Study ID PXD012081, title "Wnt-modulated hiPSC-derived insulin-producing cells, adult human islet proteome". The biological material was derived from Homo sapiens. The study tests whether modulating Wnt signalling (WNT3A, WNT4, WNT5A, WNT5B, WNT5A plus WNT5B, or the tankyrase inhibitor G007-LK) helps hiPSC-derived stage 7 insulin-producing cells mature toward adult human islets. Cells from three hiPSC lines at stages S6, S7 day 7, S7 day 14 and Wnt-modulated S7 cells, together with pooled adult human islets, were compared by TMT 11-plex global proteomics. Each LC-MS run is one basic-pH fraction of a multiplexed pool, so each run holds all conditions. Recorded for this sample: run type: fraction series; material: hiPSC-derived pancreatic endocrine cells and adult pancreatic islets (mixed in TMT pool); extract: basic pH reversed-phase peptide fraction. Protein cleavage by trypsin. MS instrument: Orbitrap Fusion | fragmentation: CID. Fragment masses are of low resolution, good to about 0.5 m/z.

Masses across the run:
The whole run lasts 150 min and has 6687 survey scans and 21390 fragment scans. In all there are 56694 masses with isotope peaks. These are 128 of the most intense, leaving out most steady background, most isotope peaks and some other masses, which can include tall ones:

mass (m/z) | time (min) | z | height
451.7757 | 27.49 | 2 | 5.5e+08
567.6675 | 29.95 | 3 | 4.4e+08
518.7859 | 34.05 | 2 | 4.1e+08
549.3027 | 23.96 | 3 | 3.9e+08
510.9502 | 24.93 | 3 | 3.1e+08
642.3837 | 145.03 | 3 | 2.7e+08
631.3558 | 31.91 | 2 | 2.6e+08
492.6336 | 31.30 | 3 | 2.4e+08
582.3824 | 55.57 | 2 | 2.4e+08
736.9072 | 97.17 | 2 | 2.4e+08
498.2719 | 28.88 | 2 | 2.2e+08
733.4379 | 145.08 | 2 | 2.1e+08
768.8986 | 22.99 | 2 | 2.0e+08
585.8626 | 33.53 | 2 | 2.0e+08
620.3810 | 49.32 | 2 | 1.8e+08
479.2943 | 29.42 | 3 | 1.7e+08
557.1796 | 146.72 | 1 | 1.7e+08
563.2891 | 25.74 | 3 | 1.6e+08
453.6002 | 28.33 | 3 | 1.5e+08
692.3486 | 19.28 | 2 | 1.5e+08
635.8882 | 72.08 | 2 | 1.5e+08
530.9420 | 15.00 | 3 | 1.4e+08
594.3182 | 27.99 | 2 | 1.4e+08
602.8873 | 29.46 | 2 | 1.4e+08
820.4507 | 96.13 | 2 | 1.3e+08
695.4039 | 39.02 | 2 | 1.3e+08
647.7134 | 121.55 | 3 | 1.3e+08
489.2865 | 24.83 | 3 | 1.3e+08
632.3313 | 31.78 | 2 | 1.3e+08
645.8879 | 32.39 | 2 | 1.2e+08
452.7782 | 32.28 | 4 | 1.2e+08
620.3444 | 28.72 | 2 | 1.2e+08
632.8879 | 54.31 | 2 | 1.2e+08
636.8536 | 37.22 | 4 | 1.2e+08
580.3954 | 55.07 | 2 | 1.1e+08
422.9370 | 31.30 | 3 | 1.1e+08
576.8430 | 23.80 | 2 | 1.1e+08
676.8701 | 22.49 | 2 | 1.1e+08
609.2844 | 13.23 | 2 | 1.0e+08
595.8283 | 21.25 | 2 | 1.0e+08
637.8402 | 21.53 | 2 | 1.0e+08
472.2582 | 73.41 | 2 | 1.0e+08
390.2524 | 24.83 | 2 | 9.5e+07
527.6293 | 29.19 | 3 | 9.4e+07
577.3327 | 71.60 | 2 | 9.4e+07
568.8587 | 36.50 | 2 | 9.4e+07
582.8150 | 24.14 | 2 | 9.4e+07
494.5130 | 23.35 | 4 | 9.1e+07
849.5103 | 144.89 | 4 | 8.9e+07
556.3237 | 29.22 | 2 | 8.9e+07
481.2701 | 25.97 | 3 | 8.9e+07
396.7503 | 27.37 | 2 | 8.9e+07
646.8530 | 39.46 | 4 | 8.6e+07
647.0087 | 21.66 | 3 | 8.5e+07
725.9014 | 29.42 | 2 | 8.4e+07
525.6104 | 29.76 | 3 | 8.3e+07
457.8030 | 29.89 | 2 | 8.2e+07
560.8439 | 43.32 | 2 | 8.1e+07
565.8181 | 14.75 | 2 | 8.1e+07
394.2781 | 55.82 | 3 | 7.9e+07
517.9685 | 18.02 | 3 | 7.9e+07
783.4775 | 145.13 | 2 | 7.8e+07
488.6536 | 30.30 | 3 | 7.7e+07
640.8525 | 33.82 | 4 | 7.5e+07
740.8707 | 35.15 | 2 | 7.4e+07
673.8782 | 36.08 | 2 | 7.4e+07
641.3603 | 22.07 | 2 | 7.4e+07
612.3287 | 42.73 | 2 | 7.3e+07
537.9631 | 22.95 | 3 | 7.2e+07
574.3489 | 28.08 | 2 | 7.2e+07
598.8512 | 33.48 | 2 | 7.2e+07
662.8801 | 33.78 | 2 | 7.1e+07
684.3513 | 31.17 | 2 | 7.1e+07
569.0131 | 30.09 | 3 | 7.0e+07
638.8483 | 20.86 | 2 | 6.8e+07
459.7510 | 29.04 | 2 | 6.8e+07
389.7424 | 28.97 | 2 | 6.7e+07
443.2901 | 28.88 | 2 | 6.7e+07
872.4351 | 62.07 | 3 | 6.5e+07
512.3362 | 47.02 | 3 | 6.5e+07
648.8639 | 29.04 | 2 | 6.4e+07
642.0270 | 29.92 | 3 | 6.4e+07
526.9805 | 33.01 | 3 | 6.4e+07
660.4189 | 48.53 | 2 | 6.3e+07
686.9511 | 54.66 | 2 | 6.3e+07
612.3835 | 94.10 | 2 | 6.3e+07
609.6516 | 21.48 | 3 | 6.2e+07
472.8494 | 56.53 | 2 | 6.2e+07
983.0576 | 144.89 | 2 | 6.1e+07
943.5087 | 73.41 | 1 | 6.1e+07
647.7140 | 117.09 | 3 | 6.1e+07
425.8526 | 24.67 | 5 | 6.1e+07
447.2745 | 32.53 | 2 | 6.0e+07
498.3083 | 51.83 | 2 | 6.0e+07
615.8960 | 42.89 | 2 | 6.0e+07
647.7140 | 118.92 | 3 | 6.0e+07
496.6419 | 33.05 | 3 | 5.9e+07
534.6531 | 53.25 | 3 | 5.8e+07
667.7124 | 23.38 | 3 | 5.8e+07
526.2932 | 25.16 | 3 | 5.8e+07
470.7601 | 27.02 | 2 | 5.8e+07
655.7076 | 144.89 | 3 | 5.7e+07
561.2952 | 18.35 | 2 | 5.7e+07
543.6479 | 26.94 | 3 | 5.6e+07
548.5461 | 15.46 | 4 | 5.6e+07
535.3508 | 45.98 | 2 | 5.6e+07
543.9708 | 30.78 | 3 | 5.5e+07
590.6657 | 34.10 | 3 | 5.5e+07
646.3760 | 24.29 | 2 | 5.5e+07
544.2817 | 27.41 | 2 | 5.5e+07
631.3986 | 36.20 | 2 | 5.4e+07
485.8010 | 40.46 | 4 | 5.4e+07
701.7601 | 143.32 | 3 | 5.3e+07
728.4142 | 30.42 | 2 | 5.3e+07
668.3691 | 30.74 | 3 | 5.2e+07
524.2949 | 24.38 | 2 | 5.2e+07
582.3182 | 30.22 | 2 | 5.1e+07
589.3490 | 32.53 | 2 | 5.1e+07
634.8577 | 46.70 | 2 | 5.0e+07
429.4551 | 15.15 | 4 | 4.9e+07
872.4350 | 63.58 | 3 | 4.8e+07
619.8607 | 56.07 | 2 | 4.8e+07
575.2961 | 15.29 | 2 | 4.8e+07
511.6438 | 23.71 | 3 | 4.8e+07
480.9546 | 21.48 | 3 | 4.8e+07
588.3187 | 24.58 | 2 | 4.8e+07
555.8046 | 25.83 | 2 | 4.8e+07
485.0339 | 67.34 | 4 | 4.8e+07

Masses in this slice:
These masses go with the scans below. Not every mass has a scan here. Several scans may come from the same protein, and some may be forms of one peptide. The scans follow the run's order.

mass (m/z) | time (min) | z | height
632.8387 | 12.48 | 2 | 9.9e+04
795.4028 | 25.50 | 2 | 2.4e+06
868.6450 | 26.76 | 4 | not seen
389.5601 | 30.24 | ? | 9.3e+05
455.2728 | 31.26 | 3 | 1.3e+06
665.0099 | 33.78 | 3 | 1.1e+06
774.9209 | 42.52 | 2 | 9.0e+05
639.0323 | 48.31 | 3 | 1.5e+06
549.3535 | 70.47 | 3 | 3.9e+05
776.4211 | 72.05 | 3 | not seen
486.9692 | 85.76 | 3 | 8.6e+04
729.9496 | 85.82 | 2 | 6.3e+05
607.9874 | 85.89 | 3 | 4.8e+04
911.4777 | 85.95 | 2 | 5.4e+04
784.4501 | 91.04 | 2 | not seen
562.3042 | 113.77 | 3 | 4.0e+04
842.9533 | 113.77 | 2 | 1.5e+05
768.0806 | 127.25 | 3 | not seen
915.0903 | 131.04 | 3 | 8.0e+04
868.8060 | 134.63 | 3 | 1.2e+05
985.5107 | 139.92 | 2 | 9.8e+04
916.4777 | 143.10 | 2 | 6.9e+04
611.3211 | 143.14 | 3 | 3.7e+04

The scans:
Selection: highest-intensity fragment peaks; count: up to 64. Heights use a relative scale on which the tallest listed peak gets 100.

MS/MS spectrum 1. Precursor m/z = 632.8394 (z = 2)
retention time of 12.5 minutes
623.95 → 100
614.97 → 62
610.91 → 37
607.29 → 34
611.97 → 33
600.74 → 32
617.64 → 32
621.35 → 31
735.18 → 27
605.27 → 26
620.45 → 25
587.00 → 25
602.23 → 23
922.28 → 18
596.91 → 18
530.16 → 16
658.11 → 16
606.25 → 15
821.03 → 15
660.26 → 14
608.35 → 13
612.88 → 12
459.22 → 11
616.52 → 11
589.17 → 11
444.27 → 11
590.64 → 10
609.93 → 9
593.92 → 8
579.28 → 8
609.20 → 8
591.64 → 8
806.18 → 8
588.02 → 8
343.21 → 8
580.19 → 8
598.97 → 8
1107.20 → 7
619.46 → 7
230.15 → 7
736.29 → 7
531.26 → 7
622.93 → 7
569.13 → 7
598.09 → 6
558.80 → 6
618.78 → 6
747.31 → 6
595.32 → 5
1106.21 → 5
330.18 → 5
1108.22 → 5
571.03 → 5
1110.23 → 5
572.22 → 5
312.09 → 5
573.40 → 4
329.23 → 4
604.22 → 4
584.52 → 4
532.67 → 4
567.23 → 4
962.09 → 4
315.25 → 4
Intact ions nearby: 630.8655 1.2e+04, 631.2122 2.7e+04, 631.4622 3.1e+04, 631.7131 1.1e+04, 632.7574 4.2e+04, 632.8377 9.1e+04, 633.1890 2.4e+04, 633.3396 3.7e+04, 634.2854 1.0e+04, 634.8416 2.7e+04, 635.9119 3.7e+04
Suggested sequence: (+229.16)-LTSESTNQR
Assignment confidence: 95%
Annotation: 315.25 = a1, 343.21 = b1, 444.27 = b2, 605.27 = y5, 623.95 = precursor-H2O 2+, 660.26 = b4, 747.31 = b5, 821.03 = y7, 922.28 = y8

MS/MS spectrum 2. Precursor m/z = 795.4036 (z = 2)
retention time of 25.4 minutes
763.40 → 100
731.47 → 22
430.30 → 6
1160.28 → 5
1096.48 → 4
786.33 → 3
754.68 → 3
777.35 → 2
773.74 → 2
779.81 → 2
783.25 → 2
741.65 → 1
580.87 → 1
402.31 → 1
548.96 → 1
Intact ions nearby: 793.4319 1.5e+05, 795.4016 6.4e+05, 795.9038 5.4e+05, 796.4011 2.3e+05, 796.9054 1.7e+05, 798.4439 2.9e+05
Suggested sequence: (+229.16)-AEPPQAM(+15.99)NALM(+15.99)R
Assignment confidence: 60%
Other candidates: another sequence or form (prob. 40%)
Annotation: 402.31 = a2, 430.30 = b2, 786.33 = precursor-H2O 2+

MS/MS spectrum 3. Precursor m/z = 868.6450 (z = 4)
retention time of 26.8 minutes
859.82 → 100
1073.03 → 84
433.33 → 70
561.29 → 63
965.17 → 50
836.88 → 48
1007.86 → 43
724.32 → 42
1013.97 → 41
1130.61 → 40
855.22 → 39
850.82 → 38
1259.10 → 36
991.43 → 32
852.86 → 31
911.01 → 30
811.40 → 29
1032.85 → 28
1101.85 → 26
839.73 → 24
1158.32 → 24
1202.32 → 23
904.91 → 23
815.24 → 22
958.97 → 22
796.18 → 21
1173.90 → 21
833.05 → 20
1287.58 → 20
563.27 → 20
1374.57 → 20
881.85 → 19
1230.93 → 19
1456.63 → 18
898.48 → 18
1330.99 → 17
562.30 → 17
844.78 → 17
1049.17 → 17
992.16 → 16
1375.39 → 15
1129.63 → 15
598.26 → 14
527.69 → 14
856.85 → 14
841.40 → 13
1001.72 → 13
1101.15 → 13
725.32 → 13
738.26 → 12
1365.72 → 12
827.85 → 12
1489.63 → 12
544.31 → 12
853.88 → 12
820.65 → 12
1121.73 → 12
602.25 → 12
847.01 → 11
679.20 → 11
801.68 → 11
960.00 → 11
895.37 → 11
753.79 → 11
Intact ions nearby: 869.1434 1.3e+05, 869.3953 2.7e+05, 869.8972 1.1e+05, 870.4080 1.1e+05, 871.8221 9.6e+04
Suggested sequence: (+229.16)-SGGN(+0.98)SYGSGGASYNPGSHGGYGGGSGGGSSYQGK(+229.16)
Assignment confidence: 80%
Other candidates: another sequence or form (prob. 20%)
Annotation: 433.33 = y2, 544.31 = y3-NH3, 561.29 = y3, 562.30 = y3 M+1, 724.32 = y4, 725.32 = y4 M+1, 796.18 = b6, 811.40 = y5, 844.78 = y26 3+, 856.85 = b17-H2O 2+, 898.48 = y6, 991.43 = b20 2+, 992.16 = y20 2+, 1049.17 = y21 2+, 1073.03 = b21 2+, 1101.85 = b22 2+, 1130.61 = y22 2+, 1158.32 = b24 2+, 1173.90 = y23 2+, 1202.32 = b25 2+, 1230.93 = b26 2+, 1259.10 = b27 2+, 1287.58 = b28 2+, 1330.99 = b29 2+, 1365.72 = b30-H2O 2+, 1374.57 = b30 2+, 1489.63 = b14

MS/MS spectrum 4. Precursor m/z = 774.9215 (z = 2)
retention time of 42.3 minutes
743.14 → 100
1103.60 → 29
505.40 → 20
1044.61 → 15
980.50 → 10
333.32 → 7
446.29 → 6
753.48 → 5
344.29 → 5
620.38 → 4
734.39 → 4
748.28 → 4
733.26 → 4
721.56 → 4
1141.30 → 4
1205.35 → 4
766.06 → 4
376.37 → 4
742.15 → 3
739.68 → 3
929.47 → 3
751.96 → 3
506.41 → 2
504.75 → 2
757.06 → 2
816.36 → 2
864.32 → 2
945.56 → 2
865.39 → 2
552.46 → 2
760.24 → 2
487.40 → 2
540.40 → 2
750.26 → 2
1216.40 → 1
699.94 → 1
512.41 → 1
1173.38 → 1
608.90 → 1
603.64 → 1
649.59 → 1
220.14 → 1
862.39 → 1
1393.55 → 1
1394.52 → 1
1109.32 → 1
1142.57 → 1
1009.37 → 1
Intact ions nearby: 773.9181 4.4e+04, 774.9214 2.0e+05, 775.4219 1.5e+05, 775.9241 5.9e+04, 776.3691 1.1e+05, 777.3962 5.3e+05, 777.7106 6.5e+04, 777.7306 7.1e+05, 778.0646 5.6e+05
Suggested sequence: (+229.16)-NPVM(+15.99)ELN(+0.98)EK(+229.16)
Assignment confidence: 99%
Annotation: 344.29 = b1, 376.37 = y1, 505.40 = y2, 506.41 = y2 M+1, 512.41 = a3, 540.40 = b3, 620.38 = y3, 766.06 = precursor-H2O 2+, 816.36 = b5, 929.47 = b6, 1044.61 = b7

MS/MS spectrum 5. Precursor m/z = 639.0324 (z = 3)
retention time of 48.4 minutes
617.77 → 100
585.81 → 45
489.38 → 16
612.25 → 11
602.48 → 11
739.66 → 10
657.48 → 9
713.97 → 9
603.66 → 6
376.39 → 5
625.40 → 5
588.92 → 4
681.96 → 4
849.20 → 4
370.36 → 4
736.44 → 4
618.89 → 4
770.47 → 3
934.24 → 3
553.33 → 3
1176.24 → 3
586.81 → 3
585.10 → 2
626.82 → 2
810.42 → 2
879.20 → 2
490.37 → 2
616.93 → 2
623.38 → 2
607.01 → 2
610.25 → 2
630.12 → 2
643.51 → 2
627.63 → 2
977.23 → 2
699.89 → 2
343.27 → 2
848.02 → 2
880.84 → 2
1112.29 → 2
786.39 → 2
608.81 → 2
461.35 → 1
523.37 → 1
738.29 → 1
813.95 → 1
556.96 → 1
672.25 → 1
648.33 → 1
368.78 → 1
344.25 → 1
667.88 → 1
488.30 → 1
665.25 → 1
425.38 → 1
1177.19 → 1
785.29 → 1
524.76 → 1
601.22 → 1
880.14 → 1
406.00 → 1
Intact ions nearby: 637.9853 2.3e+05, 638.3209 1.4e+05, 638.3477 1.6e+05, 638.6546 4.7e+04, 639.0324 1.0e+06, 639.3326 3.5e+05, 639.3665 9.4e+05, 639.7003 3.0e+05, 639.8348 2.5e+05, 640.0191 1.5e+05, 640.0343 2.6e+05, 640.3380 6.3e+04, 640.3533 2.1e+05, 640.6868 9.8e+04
Suggested sequence: (+229.16)-NSSM(+15.99)ALQQAHLLK(+229.16)
Assignment confidence: 99%
Annotation: 370.36 = y4 2+, 376.39 = y1, 489.38 = y2 or b7 2+, 553.33 = b8 2+, 588.92 = b9 2+, 602.48 = y3, 603.66 = y3 M+1, 657.48 = b10 2+, 713.97 = b11 2+, 736.44 = b5, 739.66 = y4, 770.47 = b12 2+, 810.42 = y5

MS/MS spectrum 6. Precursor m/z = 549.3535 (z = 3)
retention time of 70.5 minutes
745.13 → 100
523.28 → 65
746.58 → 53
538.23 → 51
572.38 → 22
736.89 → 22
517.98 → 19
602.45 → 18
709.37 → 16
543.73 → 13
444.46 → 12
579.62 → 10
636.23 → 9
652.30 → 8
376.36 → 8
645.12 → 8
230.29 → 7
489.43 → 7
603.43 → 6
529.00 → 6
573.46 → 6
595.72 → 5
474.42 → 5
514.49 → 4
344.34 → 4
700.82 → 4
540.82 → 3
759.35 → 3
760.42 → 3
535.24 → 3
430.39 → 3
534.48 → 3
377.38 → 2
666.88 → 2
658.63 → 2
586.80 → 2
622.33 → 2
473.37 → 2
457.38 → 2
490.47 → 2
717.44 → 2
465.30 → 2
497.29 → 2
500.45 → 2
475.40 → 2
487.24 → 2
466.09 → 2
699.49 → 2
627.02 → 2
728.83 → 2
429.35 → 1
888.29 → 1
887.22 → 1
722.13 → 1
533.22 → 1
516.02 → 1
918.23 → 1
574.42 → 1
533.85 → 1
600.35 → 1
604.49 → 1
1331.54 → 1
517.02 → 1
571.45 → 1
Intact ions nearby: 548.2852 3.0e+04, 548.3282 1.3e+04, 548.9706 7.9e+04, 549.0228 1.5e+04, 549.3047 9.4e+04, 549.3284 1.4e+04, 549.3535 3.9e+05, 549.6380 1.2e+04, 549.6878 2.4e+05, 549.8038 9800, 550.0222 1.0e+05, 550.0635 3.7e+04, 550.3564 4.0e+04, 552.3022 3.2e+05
Suggested sequence: (+229.16)-NLDK(+229.16)DILK(+229.16)
Assignment confidence: 99%
Annotation: 344.34 = b1, 376.36 = y1, 377.38 = y1 M+1, 457.38 = b2, 465.30 = b4 2+, 489.43 = y2, 490.47 = y2 M+1, 523.28 = b5 2+, 529.00 = y5-H2O 2+, 538.23 = y5 2+, 543.73 = precursor-H2O 3+, 572.38 = b3, 573.46 = b3 M+1, 579.62 = b6 2+, 595.72 = y6 2+, 602.45 = y3, 603.43 = y3 M+1, 636.23 = b7 2+, 652.30 = y7 2+, 717.44 = y4

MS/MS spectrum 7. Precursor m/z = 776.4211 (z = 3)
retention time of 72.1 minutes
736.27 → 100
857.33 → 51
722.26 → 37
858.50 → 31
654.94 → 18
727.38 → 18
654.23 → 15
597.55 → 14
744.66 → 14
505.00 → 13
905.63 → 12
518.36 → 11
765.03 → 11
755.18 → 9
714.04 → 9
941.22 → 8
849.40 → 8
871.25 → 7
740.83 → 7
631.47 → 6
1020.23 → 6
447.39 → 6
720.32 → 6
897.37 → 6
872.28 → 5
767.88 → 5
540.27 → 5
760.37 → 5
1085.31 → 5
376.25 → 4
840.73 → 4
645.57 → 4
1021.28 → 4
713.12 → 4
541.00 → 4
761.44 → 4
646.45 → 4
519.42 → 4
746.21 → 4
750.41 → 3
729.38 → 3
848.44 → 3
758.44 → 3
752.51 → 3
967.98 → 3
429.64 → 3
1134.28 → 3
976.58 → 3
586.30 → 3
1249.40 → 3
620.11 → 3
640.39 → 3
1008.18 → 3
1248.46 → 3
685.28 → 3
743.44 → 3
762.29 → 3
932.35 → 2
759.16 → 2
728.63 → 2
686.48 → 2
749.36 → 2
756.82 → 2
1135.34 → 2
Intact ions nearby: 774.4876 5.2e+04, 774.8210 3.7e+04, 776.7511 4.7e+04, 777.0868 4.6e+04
Suggested sequence: (+229.16)-DIQVGEHANNYPEIAAK(+229.16)
Assignment confidence: 99%
Annotation: 376.25 = y1, 505.00 = b7 2+, 518.36 = y3, 519.42 = y3 M+1, 540.27 = b8 2+, 586.30 = b3, 597.55 = b9 2+, 631.47 = y4, 654.23 = b10 2+, 685.28 = b4, 736.27 = b11 2+, 760.37 = y5, 857.33 = y6, 858.50 = y6 M+1, 905.63 = b14 2+, 941.22 = b15 2+, 976.58 = b16 2+, 1248.46 = y9

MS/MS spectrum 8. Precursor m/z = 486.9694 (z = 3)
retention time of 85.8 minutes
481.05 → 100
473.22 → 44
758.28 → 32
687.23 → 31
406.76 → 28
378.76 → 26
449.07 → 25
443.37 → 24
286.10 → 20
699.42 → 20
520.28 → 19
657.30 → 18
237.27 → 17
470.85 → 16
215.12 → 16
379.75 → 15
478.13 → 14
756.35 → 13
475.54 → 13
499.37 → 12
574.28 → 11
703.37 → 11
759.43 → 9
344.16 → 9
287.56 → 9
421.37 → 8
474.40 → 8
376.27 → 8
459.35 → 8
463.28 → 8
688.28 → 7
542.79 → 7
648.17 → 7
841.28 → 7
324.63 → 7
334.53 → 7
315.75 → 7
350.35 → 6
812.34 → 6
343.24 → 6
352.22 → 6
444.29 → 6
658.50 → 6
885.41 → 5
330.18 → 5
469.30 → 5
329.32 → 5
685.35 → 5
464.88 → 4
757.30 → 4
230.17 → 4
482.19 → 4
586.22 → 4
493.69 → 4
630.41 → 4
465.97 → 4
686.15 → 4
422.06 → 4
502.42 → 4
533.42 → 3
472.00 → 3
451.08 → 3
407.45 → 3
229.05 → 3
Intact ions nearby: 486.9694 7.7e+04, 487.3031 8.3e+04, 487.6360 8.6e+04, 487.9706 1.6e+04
Suggested sequence: (+229.16)-LSNLVETPK(+229.16)
Assignment confidence: 99%
Annotation: 237.27 = y2 2+, 287.56 = y3 2+, 352.22 = y4 2+, 376.27 = y1, 378.76 = b5 2+, 443.37 = b6 2+, 473.22 = y2, 474.40 = y2 M+1, 481.05 = precursor-H2O 3+, 493.69 = b7 2+, 574.28 = y3, 657.30 = b4, 658.50 = b4 M+1, 685.35 = y4-H2O, 703.37 = y4, 756.35 = b5, 757.30 = b5 M+1, 885.41 = b6

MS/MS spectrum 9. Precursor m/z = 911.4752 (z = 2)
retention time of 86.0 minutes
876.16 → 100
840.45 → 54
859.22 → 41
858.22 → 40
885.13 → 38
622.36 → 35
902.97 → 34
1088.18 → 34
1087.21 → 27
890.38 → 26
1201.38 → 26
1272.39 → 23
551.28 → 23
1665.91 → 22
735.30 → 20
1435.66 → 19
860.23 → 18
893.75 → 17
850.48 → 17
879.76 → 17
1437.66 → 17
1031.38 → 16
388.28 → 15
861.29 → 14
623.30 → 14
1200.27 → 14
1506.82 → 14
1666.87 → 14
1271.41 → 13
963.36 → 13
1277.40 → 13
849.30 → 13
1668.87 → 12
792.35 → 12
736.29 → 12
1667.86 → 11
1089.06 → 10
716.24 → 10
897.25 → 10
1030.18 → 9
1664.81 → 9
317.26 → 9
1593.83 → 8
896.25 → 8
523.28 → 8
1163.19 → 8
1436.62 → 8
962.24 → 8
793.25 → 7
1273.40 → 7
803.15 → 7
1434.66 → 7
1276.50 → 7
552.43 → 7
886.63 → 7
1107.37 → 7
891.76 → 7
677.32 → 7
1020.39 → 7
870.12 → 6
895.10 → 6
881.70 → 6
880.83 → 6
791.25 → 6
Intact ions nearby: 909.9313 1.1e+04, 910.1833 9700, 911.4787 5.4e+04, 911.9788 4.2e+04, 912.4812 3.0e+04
Suggested sequence: (+229.16)-SAYALGGLGSGIC(+57.02)PNR
Assignment confidence: 99%
Annotation: 317.26 = b1, 388.28 = b2, 523.28 = a3, 551.28 = b3, 552.43 = b3 M+1, 622.36 = b4, 623.30 = b4 M+1, 716.24 = y6, 735.30 = b5, 736.29 = b5 M+1, 792.35 = b6, 793.25 = b6 M+1, 803.15 = y7, 849.30 = b7, 962.24 = b8, 1271.41 = y13, 1276.50 = b12, 1434.66 = y14

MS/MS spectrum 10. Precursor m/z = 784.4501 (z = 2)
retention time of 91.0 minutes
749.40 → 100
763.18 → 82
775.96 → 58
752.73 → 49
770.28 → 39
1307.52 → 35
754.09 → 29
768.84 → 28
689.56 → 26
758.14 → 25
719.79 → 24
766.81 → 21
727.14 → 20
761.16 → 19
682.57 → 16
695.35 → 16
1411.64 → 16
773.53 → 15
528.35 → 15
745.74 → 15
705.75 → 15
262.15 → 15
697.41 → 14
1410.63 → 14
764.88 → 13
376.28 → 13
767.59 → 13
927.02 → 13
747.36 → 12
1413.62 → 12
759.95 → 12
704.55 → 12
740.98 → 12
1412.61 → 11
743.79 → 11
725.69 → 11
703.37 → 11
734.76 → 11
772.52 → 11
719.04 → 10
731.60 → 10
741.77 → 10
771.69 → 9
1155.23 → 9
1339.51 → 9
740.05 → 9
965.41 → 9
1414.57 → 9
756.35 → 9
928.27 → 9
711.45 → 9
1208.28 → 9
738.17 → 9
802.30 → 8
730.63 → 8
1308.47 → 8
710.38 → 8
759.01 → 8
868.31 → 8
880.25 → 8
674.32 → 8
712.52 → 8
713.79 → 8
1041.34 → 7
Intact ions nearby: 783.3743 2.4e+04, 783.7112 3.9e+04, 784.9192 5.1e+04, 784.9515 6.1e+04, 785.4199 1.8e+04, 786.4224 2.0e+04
Suggested sequence: (+229.16)-AINIEMYQK(+229.16)
Assignment confidence: 60%
Other candidates: another sequence or form (prob. 40%)
Annotation: 376.28 = y1, 528.35 = b3, 770.28 = b5

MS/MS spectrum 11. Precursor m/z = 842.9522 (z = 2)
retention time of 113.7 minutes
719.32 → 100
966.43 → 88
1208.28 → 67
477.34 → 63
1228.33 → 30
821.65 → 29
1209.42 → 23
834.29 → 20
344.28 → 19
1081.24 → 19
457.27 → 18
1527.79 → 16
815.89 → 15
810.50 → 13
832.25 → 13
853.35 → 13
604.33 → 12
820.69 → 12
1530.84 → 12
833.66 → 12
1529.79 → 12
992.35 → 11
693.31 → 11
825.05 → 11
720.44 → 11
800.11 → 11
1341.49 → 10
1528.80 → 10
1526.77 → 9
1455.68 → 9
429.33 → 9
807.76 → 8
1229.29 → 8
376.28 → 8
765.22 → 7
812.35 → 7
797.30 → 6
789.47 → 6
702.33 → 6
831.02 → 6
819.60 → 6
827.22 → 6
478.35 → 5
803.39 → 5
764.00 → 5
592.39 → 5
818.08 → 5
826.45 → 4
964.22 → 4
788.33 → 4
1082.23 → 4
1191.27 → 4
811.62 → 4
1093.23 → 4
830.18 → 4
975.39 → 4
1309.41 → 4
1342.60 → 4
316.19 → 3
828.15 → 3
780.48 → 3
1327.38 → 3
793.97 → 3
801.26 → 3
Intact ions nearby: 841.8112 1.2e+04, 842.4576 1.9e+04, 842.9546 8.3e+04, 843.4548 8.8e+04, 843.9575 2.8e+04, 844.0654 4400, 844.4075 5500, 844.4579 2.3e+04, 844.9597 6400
Suggested sequence: (+229.16)-NIFDLC(+57.02)TDTK(+229.16)
Assignment confidence: 99%
Annotation: 316.19 = a1, 344.28 = b1, 376.28 = y1, 429.33 = a2, 457.27 = b2, 477.34 = y2, 478.35 = y2 M+1, 592.39 = y3, 604.33 = b3, 693.31 = y4, 702.33 = b4-NH3, 719.32 = b4, 720.44 = b4 M+1, 832.25 = b5, 833.66 = precursor-H2O 2+, 853.35 = y5, 966.43 = y6, 975.39 = b6-NH3, 992.35 = b6, 1081.24 = y7, 1082.23 = y7 M+1, 1208.28 = b8, 1209.42 = b8 M+1, 1228.33 = y8, 1229.29 = y8 M+1, 1309.41 = b9, 1341.49 = y9, 1342.60 = y9 M+1

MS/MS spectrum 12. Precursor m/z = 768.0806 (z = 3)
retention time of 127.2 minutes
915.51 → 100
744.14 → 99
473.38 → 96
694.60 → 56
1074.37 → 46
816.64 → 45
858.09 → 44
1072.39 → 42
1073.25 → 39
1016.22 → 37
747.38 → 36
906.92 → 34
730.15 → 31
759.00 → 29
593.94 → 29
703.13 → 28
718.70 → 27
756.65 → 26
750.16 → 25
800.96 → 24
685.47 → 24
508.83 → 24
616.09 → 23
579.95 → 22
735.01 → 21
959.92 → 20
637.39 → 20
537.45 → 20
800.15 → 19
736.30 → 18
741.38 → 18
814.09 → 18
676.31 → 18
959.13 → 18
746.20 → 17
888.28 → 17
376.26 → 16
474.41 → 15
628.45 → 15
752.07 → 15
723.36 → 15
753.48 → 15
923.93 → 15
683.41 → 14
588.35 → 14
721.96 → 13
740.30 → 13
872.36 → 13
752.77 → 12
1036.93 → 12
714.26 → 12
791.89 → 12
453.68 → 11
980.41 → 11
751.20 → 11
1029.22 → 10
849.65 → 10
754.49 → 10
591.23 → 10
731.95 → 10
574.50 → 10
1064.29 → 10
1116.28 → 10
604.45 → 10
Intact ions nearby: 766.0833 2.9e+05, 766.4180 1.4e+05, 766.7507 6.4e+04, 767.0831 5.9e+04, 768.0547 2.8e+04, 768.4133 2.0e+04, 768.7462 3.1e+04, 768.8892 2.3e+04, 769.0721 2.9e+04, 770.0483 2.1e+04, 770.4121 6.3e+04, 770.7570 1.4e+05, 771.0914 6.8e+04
Suggested sequence: (+229.16)-LTFC(+57.02)HQGLSNVLDDPK(+229.16)
Assignment confidence: 99%
Annotation: 376.26 = y1, 473.38 = y2, 474.41 = y2 M+1, 508.83 = b6 2+, 537.45 = b7 2+, 588.35 = y3, 591.23 = b3, 593.94 = b8 2+, 637.39 = b9 2+, 694.60 = b10 2+, 703.13 = y4, 744.14 = b11 2+, 816.64 = y5, 858.09 = b13 2+, 888.28 = b5, 915.51 = y6 or b14 2+, 980.41 = y15 2+, 1016.22 = b6

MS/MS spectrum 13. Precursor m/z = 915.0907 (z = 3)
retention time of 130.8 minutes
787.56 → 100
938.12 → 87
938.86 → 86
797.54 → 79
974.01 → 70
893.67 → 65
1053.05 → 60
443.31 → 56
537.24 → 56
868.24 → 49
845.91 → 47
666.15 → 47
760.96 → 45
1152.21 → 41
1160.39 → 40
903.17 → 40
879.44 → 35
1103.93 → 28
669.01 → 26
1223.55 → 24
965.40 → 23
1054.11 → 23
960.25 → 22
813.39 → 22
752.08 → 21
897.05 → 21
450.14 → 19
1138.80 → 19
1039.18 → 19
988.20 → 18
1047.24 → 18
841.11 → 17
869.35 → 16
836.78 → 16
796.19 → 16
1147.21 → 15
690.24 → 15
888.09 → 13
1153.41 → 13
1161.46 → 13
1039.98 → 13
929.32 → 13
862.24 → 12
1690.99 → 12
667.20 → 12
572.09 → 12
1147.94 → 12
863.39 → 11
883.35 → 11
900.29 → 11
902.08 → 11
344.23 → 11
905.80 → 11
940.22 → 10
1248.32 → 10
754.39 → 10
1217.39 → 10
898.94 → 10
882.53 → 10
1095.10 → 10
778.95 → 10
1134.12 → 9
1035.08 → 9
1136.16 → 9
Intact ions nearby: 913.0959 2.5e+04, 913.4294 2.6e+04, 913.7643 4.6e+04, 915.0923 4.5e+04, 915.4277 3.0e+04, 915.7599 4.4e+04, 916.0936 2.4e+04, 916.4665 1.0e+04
Suggested sequence: (+229.16)-LVVGTYDSSNASDSEFSDFETSR at M+1
Assignment confidence: 75%
Other candidates: another sequence or form (prob. 25%)
Annotation: 669.01 = b11 2+, 754.39 = y6, 760.96 = b13-H2O 2+, 796.19 = y14 2+, 813.39 = b14 2+, 883.35 = y16 2+, 988.20 = y8

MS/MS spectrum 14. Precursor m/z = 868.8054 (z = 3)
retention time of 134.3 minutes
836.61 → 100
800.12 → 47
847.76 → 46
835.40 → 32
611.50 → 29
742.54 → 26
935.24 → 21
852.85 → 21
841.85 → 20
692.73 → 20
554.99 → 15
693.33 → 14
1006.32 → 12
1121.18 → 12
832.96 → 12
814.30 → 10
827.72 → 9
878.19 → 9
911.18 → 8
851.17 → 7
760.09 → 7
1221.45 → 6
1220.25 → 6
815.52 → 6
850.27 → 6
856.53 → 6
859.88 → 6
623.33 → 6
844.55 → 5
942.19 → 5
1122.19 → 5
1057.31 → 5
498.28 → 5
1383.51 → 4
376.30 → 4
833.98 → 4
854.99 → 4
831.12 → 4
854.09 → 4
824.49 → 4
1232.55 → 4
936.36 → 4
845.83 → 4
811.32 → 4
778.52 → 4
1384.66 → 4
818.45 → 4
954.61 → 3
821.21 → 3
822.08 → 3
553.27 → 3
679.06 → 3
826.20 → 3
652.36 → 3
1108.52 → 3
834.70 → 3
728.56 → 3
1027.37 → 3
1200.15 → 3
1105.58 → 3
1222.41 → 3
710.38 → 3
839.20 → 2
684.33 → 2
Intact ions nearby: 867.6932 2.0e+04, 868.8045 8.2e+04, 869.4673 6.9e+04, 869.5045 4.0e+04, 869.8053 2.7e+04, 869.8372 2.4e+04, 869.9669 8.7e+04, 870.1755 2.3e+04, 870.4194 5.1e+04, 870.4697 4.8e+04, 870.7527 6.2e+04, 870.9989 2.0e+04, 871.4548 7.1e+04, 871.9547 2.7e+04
Suggested sequence: (+229.16)-RIGQPTLLLYVDAGPETM(+15.99)TQR
Assignment confidence: 99%
Annotation: 554.99 = b8 2+, 611.50 = b9 2+, 693.33 = b10 2+, 742.54 = b11 2+, 800.12 = b12 2+, 835.40 = b13 2+, 852.85 = y15-H2O 2+, 878.19 = y7, 935.24 = y8, 936.36 = y8 M+1, 1006.32 = y9, 1027.37 = b17 2+, 1108.52 = b8, 1121.18 = y10, 1122.19 = y10 M+1, 1220.25 = y11, 1221.45 = b9, 1222.41 = b9 M+1, 1383.51 = y12

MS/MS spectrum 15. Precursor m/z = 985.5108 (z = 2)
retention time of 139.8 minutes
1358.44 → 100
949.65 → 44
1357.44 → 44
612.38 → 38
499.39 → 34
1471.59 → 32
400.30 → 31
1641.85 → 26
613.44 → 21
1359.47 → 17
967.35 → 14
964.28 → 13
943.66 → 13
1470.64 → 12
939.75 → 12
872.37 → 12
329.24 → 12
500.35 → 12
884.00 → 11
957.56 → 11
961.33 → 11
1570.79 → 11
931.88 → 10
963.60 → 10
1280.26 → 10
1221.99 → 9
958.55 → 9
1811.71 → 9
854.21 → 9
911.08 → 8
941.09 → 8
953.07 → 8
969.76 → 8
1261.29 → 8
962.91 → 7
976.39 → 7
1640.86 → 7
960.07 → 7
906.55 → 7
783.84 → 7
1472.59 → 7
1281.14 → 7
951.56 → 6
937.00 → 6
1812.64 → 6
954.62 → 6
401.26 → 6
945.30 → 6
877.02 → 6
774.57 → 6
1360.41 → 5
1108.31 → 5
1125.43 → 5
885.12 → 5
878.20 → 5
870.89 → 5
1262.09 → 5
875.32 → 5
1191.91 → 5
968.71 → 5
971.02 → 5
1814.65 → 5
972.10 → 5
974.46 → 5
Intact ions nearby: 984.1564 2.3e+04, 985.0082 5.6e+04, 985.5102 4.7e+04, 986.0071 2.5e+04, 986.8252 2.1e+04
Suggested sequence: no reliable match

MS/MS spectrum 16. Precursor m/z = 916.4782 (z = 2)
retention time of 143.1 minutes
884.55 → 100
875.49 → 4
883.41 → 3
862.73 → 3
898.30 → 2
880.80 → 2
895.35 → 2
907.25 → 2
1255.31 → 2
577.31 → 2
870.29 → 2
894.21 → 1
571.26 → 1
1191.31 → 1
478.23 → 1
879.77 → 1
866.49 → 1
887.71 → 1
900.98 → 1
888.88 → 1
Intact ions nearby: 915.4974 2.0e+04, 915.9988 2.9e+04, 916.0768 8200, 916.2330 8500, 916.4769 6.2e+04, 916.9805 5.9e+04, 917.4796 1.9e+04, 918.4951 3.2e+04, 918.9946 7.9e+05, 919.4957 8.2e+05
Suggested sequence: (+229.16)-TFVSSFM(+15.99)SELSPVR
Assignment confidence: 90%
Annotation: 478.23 = b2, 571.26 = y5, 577.31 = b3, 898.30 = b6

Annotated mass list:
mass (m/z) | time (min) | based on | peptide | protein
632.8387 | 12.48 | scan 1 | (+229.16)-LTSESTNQR | TMED4
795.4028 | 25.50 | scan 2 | (+229.16)-AEPPQAM(+15.99)NALM(+15.99)R (uncertain) | ILF3, if the peptide is right
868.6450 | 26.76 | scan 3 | (+229.16)-SGGN(+0.98)SYGSGGASYNPGSHGGYGGGSGGGSSYQGK(+229.16) (uncertain) | ILF3, if the peptide is right
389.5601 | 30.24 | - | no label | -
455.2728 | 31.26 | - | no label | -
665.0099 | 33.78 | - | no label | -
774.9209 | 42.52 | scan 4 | (+229.16)-NPVM(+15.99)ELN(+0.98)EK(+229.16) | ILF3 (or a close relative)
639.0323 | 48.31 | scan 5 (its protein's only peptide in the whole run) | (+229.16)-NSSM(+15.99)ALQQAHLLK(+229.16) | HTT (rests on one peptide)
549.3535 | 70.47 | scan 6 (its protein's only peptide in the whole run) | (+229.16)-NLDK(+229.16)DILK(+229.16) | ZNG1E (or a close relative) (rests on one peptide)
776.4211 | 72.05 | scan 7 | (+229.16)-DIQVGEHANNYPEIAAK(+229.16) | TMED4
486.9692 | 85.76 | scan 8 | (+229.16)-LSNLVETPK(+229.16) | PHF8
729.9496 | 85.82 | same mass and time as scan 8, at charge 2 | (+229.16)-LSNLVETPK(+229.16) | PHF8
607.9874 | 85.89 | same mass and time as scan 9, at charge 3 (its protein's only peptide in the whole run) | (+229.16)-SAYALGGLGSGIC(+57.02)PNR | CPS1 (rests on one peptide)
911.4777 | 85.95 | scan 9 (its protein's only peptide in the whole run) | (+229.16)-SAYALGGLGSGIC(+57.02)PNR | CPS1 (rests on one peptide)
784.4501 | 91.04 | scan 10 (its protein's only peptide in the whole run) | (+229.16)-AINIEMYQK(+229.16) (uncertain) | RUFY2, if the peptide is right (rests on one peptide)
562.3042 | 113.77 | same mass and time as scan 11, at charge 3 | (+229.16)-NIFDLC(+57.02)TDTK(+229.16) | DCAF1
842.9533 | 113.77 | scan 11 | (+229.16)-NIFDLC(+57.02)TDTK(+229.16) | DCAF1
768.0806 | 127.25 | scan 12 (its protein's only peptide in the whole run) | (+229.16)-LTFC(+57.02)HQGLSNVLDDPK(+229.16) | DPP9 (rests on one peptide)
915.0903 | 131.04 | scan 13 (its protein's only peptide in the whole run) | (+229.16)-LVVGTYDSSNASDSEFSDFETSR at M+1 (uncertain) | CCDC8, if the peptide is right (rests on one peptide)
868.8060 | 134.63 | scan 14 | (+229.16)-RIGQPTLLLYVDAGPETM(+15.99)TQR | AK1
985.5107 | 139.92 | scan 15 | no label | -
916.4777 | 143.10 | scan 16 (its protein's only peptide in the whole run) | (+229.16)-TFVSSFM(+15.99)SELSPVR | MCMBP (or a close relative) (rests on one peptide)
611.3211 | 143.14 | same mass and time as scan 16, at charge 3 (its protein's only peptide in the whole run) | (+229.16)-TFVSSFM(+15.99)SELSPVR | MCMBP (or a close relative) (rests on one peptide)

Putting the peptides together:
- Scans 1 and 7: 2 peptides of Transmembrane emp24 domain-containing protein 4 (TMED4, Q7Z7H5). These scans cover residues 134-150 and 186-194 of its 227 residues.